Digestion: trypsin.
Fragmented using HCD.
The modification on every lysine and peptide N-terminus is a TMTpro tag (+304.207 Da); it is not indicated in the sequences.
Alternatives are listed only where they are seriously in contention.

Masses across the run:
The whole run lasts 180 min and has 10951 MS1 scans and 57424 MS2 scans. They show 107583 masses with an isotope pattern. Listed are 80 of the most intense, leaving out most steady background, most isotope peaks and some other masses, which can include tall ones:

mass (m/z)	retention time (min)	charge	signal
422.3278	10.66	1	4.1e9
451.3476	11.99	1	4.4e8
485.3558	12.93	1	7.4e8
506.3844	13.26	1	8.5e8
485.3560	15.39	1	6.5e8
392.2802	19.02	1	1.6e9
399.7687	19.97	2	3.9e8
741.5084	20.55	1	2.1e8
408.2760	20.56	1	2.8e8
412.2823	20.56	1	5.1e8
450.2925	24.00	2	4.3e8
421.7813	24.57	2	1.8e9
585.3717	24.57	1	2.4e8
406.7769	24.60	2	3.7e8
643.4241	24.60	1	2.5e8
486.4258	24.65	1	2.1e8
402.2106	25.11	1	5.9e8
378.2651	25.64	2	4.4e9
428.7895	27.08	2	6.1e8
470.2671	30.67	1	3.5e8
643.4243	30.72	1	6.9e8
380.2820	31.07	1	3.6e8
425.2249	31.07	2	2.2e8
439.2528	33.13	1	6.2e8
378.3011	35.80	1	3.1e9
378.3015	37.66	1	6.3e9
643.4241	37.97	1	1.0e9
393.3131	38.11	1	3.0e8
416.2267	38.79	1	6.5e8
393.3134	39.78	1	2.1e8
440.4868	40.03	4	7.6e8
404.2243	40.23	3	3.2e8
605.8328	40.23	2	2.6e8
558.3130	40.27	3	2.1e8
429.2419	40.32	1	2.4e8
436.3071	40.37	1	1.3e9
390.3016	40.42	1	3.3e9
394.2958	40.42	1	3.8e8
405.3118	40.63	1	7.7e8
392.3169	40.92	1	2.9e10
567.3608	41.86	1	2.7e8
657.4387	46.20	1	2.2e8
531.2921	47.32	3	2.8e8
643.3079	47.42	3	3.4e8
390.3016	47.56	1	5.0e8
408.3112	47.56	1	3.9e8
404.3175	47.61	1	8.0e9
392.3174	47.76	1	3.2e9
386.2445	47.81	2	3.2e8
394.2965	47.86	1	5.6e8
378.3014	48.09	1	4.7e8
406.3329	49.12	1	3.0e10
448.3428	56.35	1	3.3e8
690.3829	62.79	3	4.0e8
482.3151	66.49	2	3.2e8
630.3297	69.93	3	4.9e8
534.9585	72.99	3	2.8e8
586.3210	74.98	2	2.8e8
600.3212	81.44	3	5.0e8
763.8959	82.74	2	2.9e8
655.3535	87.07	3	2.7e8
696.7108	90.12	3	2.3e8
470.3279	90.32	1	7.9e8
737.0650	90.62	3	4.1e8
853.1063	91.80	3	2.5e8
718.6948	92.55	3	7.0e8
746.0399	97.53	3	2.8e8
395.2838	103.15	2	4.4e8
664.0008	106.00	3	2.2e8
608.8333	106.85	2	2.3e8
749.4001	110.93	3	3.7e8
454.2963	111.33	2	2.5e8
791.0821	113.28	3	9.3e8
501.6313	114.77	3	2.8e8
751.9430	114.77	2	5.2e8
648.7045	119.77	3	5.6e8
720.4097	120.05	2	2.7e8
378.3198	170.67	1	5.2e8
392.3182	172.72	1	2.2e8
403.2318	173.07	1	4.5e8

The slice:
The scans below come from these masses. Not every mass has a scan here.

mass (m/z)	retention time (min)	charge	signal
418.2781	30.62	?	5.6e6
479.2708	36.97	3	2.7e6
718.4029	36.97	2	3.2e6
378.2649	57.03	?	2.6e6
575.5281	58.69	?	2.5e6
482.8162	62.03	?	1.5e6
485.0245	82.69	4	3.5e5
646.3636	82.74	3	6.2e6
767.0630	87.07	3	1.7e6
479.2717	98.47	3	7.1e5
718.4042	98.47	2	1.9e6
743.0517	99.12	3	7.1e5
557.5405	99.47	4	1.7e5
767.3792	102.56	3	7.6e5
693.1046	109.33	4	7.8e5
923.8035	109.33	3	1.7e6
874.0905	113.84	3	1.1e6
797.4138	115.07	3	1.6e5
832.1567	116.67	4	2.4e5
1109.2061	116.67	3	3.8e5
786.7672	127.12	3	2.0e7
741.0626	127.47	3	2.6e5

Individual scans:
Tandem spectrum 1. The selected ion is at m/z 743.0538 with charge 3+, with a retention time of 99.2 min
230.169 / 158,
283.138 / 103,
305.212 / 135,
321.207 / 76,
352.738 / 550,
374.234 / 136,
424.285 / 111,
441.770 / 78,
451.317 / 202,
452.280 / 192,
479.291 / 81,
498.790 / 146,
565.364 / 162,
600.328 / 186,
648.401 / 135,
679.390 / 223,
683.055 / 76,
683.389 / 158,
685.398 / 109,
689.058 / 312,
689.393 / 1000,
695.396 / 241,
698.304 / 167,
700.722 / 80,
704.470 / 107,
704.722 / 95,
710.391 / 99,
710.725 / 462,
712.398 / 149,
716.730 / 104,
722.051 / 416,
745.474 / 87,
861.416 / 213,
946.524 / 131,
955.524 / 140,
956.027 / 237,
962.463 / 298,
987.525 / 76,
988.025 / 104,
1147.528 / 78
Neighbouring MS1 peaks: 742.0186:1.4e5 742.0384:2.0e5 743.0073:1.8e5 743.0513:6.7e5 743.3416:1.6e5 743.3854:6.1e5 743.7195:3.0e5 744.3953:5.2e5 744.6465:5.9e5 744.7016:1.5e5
Fragment assignments: intact tag (305.212); y3^2 (352.738); a1 (424.285); y1 (451.317); b1 (452.280); y6-98^2 (479.291); b2 (565.364); b3-64 (648.401); y3 (704.470); precursor-98^3 (710.391); b3 (712.398)
Likeliest peptide: FLM[Oxidation]PEAYPSS[Phospho]PRK (confidence 0.90) or FLM[Oxidation]PEAYPS[Phospho]SPRK (confidence 0.10)
The site of the modification is ambiguous.

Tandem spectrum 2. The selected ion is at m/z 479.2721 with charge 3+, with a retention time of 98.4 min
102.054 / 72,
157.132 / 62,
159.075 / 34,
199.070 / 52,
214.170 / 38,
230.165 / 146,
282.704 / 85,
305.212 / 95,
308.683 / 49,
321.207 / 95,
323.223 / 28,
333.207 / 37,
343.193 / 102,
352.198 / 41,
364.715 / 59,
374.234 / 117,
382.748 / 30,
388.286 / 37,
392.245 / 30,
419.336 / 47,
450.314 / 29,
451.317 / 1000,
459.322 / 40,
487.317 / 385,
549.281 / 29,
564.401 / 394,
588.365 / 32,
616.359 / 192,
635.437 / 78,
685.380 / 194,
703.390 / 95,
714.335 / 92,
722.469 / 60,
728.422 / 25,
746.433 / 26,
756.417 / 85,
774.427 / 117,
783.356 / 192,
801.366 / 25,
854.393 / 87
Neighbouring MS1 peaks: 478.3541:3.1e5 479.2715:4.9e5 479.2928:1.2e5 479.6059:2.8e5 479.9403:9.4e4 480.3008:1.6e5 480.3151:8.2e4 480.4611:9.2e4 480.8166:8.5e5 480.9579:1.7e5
Fragment assignments: imm E (102.054); int(SA) (159.075); y2^2 (282.704); intact tag (305.212); y1 (451.317); b2-98 (487.317); y2 (564.401); b3-98 (616.359); y3 (635.437); b4-98 (703.390); b3 (714.335); y4 (722.469); b5-98 (774.427); b4-18 (783.356); b4 (801.366); b5-18 (854.393)
Likeliest peptide: S[Phospho]LESALK (confidence 0.90)

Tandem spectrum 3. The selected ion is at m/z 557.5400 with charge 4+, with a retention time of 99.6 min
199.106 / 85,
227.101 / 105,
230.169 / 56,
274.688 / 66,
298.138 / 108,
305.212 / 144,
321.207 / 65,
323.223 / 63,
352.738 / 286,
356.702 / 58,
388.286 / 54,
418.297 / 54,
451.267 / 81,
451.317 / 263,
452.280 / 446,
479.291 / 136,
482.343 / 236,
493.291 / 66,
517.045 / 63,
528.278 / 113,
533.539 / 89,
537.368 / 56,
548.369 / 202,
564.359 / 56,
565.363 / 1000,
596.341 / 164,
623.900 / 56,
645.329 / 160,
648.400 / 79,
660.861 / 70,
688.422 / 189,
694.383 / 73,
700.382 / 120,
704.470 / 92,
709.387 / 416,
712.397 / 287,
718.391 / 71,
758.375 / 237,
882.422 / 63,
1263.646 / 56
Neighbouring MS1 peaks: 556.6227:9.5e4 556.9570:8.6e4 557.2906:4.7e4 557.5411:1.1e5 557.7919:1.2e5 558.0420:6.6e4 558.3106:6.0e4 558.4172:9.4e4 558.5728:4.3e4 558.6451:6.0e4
The same neutral mass as scan 1, in a different charge state and at about the same time. The peaks in common include that scan's b1, b2, b3, y1, y3 and y3^2.
Fragment assignments: int(PE-28) (199.106); int(PE) (227.101); int(PEA) (298.138); intact tag (305.212); y3^2 (352.738); y1 (451.317); b1 (452.280); y6-98^2 (479.291); y6^2 (528.278); a2 (537.368); b2 (565.363); y8-98^2 (596.341); y8^2 (645.329); b3-64 (648.400); y9-98^2 (660.861); b3-18 (694.383); y3 (704.470); y10-98^2 (709.387); b3 (712.397); y10^2 (758.375)
Likeliest peptide: FLM[Oxidation]PEAYPSS[Phospho]PRK (confidence 0.70) or FLM[Oxidation]PEAYPS[Phospho]SPRK (confidence 0.25)
The site of the modification is ambiguous.

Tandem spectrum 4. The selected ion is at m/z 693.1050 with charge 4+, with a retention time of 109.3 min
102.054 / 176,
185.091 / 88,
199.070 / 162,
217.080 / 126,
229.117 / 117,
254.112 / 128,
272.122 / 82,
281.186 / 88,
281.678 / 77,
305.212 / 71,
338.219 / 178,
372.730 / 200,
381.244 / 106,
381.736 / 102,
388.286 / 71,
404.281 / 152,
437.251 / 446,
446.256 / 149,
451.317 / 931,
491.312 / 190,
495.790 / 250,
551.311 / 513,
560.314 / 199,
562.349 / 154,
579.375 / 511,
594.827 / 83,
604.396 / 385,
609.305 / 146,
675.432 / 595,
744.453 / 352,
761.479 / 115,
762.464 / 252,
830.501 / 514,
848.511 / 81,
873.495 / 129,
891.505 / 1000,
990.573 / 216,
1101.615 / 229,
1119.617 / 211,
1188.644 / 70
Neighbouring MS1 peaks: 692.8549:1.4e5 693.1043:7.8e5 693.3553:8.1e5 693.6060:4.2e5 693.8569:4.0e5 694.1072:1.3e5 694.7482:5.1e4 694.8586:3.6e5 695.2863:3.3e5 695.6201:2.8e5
Fragment assignments: imm E (102.054); int(SP) (185.091); int(SE-18) (199.070); int(SE) (217.080); int(EV) (229.117); int(SSP-18) (254.112); int(SSP) (272.122); y2-17^2 (281.678); intact tag (305.212); y3-17^2 (338.219); y4-98^2 (381.244); b1 (404.281); y1 (451.317); b2 (491.312); y8-98^2 (560.314); y2-17 (562.349); y2 (579.375); b3 (604.396); y8^2 (609.305); b4 (675.432); b5-18 (744.453); y4-98 (761.479); b5 (762.464); y5-98 (848.511); b6-18 (873.495); b6 (891.505); b7 (990.573); b8-18 (1101.615); b8 (1119.617); b9-18 (1188.644)
Likeliest peptide: VSIASEVESTASSPSSSS[Phospho]LQK (confidence 0.95)

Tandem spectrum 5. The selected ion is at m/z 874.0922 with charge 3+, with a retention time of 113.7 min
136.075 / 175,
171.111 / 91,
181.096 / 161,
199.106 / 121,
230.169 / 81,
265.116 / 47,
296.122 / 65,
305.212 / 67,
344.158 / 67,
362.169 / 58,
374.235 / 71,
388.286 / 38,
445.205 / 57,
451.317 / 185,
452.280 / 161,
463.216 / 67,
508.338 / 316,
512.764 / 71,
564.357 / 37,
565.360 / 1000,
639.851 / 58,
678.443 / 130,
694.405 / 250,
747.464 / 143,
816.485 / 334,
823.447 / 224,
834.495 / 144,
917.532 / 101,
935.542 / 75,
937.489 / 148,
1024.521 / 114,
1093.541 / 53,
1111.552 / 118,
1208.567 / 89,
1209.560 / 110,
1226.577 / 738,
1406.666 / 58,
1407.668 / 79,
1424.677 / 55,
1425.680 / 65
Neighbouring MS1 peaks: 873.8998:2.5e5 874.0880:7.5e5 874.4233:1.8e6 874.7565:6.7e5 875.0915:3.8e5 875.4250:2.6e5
Fragment assignments: imm Y (136.075); int(LG) (171.111); int(PT-18) (181.096); int(PT) (199.106); int(TY) (265.116); intact tag (305.212); int(PTY-18) (344.158); int(PTY) (362.169); y5-98^2 (374.235); y1 (451.317); b1 (452.280); int(PTYT) (463.216); y2 (508.338); b2 (565.360); y4 (678.443); b3 (694.405); y5-98 (747.464); b4 (823.447); y6-98 (834.495); y7-98 (935.542); b5 (937.489); b6 (1024.521); b7-18 (1093.541); b7 (1111.552); b8-18 (1208.567); b8-17 (1209.560); b8 (1226.577); b10-18 (1406.666); b10-18+i (1407.668); b10 (1424.677); b10+i (1425.680)
Likeliest peptide: FLEENSSDPTYTSS[Phospho]LGGK (confidence 0.95)

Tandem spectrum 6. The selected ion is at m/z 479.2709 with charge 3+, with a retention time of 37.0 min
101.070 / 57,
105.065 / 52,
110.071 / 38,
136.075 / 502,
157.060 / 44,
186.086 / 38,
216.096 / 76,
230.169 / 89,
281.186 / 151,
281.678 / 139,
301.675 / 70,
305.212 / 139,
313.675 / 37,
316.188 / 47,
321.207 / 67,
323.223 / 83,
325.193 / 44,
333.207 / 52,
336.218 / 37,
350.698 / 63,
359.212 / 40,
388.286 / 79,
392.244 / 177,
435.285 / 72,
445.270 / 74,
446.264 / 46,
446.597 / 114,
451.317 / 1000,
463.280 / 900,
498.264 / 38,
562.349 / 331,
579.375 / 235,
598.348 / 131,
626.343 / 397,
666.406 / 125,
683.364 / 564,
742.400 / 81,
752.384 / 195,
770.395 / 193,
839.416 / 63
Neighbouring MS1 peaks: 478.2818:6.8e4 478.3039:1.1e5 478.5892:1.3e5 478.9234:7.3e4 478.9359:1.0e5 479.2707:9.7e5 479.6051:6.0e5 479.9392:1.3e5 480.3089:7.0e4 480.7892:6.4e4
Fragment assignments: imm Q (101.070); imm Y (136.075); int(SQ) (216.096); y2-17^2 (281.678); intact tag (305.212); y3-17^2 (325.193); b1 (392.244); a2 (435.285); b2-18 (445.270); y1 (451.317); b2 (463.280); y2-17 (562.349); y2 (579.375); a3 (598.348); b3 (626.343); y3 (666.406); b4 (683.364); a5 (742.400); b5-18 (752.384); b5 (770.395); b6-18 (839.416)
Likeliest peptide: SAYGSSQK (confidence 0.99)

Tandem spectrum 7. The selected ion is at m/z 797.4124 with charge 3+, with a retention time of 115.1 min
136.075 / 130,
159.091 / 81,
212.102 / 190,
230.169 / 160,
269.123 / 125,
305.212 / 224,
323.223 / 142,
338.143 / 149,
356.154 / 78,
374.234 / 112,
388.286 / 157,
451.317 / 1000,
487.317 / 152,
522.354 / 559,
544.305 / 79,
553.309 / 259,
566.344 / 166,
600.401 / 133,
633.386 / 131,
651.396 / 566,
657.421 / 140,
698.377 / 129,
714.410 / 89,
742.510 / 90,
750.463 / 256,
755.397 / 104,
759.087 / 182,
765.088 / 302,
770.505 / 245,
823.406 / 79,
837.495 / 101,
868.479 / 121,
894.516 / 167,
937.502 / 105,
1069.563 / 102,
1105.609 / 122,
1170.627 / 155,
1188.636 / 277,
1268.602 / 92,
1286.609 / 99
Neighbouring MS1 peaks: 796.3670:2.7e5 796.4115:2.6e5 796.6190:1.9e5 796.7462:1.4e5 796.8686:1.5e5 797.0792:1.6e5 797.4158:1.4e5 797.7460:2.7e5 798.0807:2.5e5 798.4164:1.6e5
Fragment assignments: int(PN) (212.102); int(PNG) (269.123); intact tag (305.212); int(PNGS) (356.154); y1 (451.317); b2-98 (487.317); y2 (522.354); y8-18^2 (544.305); y8^2 (553.309); b3-98 (600.401); y3-18 (633.386); y3 (651.396); b4-98 (657.421); b3 (698.377); y4 (750.463); b4 (755.397); b5-98 (770.505); y5 (837.495); b5 (868.479); y6 (894.516); b6-18 (937.502); b7 (1069.563); y8 (1105.609); b9-17 (1268.602)
Likeliest peptide: S[Phospho]LLGLSNSEPNGSVEAK (confidence 0.90)

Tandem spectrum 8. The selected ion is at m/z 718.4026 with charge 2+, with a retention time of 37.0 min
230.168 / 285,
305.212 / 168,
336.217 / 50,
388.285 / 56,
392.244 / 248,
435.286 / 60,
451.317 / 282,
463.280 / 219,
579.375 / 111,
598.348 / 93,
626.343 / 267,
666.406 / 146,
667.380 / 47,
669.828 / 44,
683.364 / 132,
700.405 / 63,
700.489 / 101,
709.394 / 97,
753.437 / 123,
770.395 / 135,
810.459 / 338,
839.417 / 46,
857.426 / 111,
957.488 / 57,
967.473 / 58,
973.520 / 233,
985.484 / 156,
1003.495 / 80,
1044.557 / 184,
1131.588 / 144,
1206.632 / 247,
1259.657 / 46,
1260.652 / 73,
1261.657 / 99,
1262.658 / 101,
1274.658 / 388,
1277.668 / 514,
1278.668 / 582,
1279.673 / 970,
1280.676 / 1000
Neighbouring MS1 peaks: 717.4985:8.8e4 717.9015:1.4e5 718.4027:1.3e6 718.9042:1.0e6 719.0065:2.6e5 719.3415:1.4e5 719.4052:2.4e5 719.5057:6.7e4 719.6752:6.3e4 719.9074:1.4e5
Same neutral mass as scan 6, at another charge and at about the same time. Recurring here: scan 6's b1, b2, b3, b4, b5, y1, y2 and y3.
Fragment assignments: intact tag (305.212); b1 (392.244); a2 (435.286); y1 (451.317); b2 (463.280); y2 (579.375); a3 (598.348); b3 (626.343); y3 (666.406); b4 (683.364); precursor-18^2 (709.394); y4 (753.437); b5 (770.395); y5 (810.459); b6-18 (839.417); b6 (857.426); a7 (957.488); b7-18 (967.473); y6 (973.520); b7 (985.484); y7 (1044.557)
Likeliest peptide: SAYGSSQK (confidence 0.99)

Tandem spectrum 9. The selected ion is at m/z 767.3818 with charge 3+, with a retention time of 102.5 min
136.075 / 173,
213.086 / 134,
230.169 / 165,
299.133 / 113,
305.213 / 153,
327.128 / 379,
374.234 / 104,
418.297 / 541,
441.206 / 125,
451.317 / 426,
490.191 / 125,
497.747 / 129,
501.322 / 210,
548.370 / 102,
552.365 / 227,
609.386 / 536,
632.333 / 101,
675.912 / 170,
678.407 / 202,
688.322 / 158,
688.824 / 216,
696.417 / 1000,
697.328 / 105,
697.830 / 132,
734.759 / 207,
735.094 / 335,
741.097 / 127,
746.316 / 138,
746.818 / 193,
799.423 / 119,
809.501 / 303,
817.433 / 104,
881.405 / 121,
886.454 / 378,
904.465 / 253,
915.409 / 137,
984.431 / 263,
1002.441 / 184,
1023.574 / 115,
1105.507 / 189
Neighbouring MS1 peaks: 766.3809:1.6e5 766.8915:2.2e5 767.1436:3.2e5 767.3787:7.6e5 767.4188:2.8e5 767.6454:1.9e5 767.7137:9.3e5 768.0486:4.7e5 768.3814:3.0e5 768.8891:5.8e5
Fragment assignments: imm Y (136.075); int(PD) (213.086); intact tag (305.213); int(PDN) (327.128); b1 (418.297); y1 (451.317); int(PDNY) (490.191); y2 (552.365); y3 (609.386); y4-18 (678.407); y4 (696.417); y5 (809.501); b5-98 (817.433); b6-98 (904.465); b5 (915.409); b6-18 (984.431); b6 (1002.441)
Likeliest peptide: ISS[Phospho]QDSPDNYLSGTK (confidence 0.70) or IS[Phospho]SQDSPDNYLSGTK (confidence 0.30)
The site of the modification is ambiguous.

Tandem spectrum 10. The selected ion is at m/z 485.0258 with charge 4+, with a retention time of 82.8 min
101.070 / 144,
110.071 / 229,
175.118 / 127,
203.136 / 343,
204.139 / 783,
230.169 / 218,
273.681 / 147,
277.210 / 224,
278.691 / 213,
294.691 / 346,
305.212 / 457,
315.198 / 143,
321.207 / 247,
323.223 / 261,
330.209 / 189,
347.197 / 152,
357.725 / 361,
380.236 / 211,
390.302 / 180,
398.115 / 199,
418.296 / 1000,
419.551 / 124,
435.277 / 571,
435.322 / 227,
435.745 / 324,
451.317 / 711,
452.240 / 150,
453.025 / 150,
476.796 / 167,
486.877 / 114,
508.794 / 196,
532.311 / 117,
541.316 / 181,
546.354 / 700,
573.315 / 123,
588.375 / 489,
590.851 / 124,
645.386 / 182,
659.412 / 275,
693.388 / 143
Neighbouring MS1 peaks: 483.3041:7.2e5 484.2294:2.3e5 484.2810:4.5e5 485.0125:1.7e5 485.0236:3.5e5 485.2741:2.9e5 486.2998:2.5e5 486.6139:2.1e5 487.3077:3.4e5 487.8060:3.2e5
Fragment assignments: imm Q (101.070); imm H (110.071); y2^2 (294.691); intact tag (305.212); y3^2 (330.209); a1 (390.302); b1 (418.296); y5^2 (435.277); y1 (451.317); y6-64^2 (476.796); y6^2 (508.794); y7-64^2 (541.316); b2 (546.354); y7^2 (573.315); y2 (588.375); y3 (659.412); b3 (693.388)
Likeliest peptide: LQM[Oxidation]VEM[Oxidation]PLAHK (confidence 0.99)

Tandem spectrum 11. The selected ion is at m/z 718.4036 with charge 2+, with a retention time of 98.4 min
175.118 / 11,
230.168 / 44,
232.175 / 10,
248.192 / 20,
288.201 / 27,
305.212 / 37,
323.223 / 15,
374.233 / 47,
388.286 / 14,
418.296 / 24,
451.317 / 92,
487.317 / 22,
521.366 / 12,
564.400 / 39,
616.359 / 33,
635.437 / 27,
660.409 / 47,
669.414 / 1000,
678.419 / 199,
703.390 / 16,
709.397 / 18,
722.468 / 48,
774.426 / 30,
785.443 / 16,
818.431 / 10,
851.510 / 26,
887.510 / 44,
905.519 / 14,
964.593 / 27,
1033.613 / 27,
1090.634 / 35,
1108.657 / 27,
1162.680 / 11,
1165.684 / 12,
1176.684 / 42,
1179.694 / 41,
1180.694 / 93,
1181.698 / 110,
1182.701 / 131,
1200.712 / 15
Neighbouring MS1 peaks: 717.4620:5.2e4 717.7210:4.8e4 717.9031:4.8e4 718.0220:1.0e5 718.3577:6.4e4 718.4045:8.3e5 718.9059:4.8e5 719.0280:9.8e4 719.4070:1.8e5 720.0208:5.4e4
Same neutral mass as scan 2, at another charge and at about the same time. The peaks in common include that scan's y1, y2, y3 and y4.
Fragment assignments: intact tag (305.212); y1 (451.317); b2-98 (487.317); y2 (564.400); b3-98 (616.359); y3 (635.437); precursor-98^2 (669.414); b4-98 (703.390); precursor-18^2 (709.397); y4 (722.468); b5-98 (774.426); y5 (851.510); b6-98 (887.510); y6 (964.593)
Likeliest peptide: S[Phospho]LESALK (confidence 0.99)

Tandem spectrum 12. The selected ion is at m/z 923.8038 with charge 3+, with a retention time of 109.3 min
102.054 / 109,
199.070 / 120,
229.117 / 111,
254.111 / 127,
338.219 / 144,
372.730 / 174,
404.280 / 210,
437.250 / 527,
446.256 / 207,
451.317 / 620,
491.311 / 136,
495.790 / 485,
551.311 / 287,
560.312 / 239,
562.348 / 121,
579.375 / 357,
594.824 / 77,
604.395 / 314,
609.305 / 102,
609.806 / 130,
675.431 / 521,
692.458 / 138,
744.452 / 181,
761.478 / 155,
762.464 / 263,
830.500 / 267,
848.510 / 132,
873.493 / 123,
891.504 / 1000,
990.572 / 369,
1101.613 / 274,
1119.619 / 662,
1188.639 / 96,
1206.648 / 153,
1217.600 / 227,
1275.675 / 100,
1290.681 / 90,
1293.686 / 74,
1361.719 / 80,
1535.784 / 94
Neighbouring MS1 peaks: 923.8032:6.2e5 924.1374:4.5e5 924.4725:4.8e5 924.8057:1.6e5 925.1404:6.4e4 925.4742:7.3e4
Same neutral mass as scan 4, at another charge and at about the same time. The peaks in common include that scan's b4, b5, b6, b7, b8, y1, y2 and y8^2.
Fragment assignments: imm E (102.054); int(EV) (229.117); y3-17^2 (338.219); b1 (404.280); y1 (451.317); b2 (491.311); y8-98^2 (560.312); y2-17 (562.348); y2 (579.375); b3 (604.395); y8^2 (609.305); y8^2+i (609.806); b4 (675.431); y3 (692.458); b5-18 (744.452); y4-98 (761.478); b5 (762.464); y5-98 (848.510); b6-18 (873.493); b6 (891.504); b7 (990.572); b8-18 (1101.613); b8 (1119.619); b9-18 (1188.639); b9 (1206.648); y8 (1217.600); y10-98 (1293.686)
Likeliest peptide: VSIASEVESTASSPSSSS[Phospho]LQK (confidence 0.90) or VSIASEVESTASSPSSS[Phospho]SLQK (confidence 0.05)
The site of the modification is ambiguous.

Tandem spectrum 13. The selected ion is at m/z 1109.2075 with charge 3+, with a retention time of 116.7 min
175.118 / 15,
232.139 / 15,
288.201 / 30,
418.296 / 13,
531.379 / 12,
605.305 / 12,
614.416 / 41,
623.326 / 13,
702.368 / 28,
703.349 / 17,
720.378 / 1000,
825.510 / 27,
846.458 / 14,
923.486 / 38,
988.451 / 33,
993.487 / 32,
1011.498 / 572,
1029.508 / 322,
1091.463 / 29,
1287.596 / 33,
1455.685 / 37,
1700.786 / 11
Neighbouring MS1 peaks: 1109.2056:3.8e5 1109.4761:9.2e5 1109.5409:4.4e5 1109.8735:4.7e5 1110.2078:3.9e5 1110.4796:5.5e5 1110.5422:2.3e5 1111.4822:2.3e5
Fragment assignments: y1 (175.118); y2 (288.201); b1 (418.296); b2 (531.379); b3-98 (614.416); b5-98 (825.510); b5 (923.486); y8 (988.451); y11 (1287.596); y13 (1455.685); y16 (1700.786)
Likeliest peptide: LLT[Phospho]PNPGYGTQVGTSPAPTTPTEEEDLR (confidence 0.90)

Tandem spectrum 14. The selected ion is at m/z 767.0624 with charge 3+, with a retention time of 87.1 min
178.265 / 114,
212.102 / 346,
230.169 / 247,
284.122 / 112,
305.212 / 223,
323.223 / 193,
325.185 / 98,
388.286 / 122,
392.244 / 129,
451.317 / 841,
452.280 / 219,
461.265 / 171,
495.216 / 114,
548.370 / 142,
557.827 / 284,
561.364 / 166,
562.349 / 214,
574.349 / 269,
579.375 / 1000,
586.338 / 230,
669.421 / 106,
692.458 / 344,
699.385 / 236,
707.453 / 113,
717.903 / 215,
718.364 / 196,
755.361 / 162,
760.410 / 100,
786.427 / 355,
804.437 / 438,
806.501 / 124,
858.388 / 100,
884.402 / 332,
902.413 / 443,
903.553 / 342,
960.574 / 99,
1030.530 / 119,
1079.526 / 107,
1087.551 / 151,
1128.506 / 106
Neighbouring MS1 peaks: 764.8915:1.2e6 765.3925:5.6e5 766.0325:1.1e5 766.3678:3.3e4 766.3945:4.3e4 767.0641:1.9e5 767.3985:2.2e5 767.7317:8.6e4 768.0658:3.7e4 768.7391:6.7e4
Fragment assignments: int(PN) (212.102); int(PEG) (284.122); intact tag (305.212); int(PNI) (325.185); b1 (392.244); y1 (451.317); y5^2 (452.280); b2-98 (461.265); int(PEGPGG) (495.216); y8^2 (557.827); y2-18 (561.364); y2-17 (562.349); b3-98 (574.349); y2 (579.375); y9^2 (586.338); y3 (692.458); y11^2 (699.385); b4-18 (755.361); b5-98 (804.437); y4 (806.501); b5-18 (884.402); b5 (902.413); y5 (903.553); y6 (960.574); b7-98 (1030.530); b8-98 (1087.551); b7 (1128.506)
Likeliest peptide: SS[Phospho]ITEPEGPGGPNIQK (confidence 0.95)

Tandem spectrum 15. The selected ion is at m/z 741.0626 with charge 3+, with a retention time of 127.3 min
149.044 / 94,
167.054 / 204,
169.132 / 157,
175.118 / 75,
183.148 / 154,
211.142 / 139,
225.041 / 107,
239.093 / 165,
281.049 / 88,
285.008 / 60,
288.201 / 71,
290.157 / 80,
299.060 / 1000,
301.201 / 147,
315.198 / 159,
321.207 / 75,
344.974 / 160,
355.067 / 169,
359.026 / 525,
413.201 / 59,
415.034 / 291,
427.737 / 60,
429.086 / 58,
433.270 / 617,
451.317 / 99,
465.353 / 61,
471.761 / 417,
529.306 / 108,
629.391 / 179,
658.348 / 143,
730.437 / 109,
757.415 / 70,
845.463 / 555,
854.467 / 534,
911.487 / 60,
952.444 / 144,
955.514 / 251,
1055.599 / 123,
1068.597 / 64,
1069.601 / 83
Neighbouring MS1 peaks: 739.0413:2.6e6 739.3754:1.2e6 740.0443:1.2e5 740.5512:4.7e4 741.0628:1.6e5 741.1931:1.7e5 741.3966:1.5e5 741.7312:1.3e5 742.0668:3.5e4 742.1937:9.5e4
Fragment assignments: y1 (175.118); int(PL-28) (183.148); int(PL) (211.142); y2 (288.201); int(PVTD) (413.201); y8-98^2 (427.737); b1 (433.270); y5-98 (529.306); b3 (629.391); y6-98 (658.348); b4 (730.437); y7-98 (757.415); b5 (845.463); y8-98 (854.467); y8 (952.444); y9-98 (955.514); b7 (1055.599); y10-98 (1068.597); y10-98+i (1069.601)
Likeliest peptide: QPVTDPLLTPVETAS[Phospho]IR (confidence 0.70) or QPVTDPLLTPVET[Phospho]ASIR (confidence 0.30)
The site of the modification is ambiguous.

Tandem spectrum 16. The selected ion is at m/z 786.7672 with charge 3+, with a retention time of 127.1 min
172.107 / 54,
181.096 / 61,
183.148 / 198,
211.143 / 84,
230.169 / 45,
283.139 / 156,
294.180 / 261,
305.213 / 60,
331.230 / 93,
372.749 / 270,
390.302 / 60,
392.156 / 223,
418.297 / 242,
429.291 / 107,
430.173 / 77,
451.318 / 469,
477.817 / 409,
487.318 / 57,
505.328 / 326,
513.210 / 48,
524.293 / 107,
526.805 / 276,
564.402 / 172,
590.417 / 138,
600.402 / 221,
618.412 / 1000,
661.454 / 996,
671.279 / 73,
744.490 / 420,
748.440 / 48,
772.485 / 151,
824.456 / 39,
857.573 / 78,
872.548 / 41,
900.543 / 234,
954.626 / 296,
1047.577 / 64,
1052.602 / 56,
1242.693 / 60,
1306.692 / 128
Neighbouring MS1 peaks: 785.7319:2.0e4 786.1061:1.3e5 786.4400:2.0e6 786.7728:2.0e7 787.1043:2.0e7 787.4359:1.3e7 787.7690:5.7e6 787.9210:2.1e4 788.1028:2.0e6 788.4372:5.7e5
Fragment assignments: int(LP-28) (183.148); int(LP) (211.143); int(PGQ) (283.139); intact tag (305.213); y3^2 (331.230); y4-98^2 (372.749); a1 (390.302); int(PIT[Phospho]) (392.156); b1 (418.297); y5-98^2 (429.291); int(PGQM[Oxidation]) (430.173); y1 (451.318); y6-98^2 (477.817); b2-18 (487.318); b2 (505.328); y6^2 (526.805); y2 (564.402); a3 (590.417); b3-18 (600.402); b3 (618.412); y3 (661.454); y4-98 (744.490); b5 (772.485); y4-18 (824.456); y5-98 (857.573); a6 (872.548); b6 (900.543); y6-98 (954.626); b7 (1047.577); y6 (1052.602); b10-64 (1242.693); b10 (1306.692)
Likeliest peptide: ISLPGQM[Oxidation]TGTPIT[Phospho]PLK (confidence 0.99)

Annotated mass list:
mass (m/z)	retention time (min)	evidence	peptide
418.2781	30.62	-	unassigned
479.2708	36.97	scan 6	SAYGSSQK
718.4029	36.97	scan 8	SAYGSSQK
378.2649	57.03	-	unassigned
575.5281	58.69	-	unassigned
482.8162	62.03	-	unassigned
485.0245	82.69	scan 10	LQM[Oxidation]VEM[Oxidation]PLAHK
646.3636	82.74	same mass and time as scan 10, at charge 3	LQM[Oxidation]VEM[Oxidation]PLAHK
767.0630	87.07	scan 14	SS[Phospho]ITEPEGPGGPNIQK
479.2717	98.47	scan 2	S[Phospho]LESALK
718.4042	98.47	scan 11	S[Phospho]LESALK
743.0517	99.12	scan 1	FLM[Oxidation]PEAYPSS[Phospho]PRK (site uncertain)
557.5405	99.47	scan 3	FLM[Oxidation]PEAYPSS[Phospho]PRK (site uncertain)
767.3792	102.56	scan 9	ISS[Phospho]QDSPDNYLSGTK (site uncertain)
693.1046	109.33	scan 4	VSIASEVESTASSPSSSS[Phospho]LQK
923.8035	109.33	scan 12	VSIASEVESTASSPSSSS[Phospho]LQK (site uncertain)
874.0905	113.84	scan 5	FLEENSSDPTYTSS[Phospho]LGGK
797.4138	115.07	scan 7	S[Phospho]LLGLSNSEPNGSVEAK
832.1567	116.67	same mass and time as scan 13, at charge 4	LLT[Phospho]PNPGYGTQVGTSPAPTTPTEEEDLR
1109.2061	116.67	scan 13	LLT[Phospho]PNPGYGTQVGTSPAPTTPTEEEDLR
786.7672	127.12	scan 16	ISLPGQM[Oxidation]TGTPIT[Phospho]PLK
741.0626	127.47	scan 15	QPVTDPLLTPVETAS[Phospho]IR (site uncertain)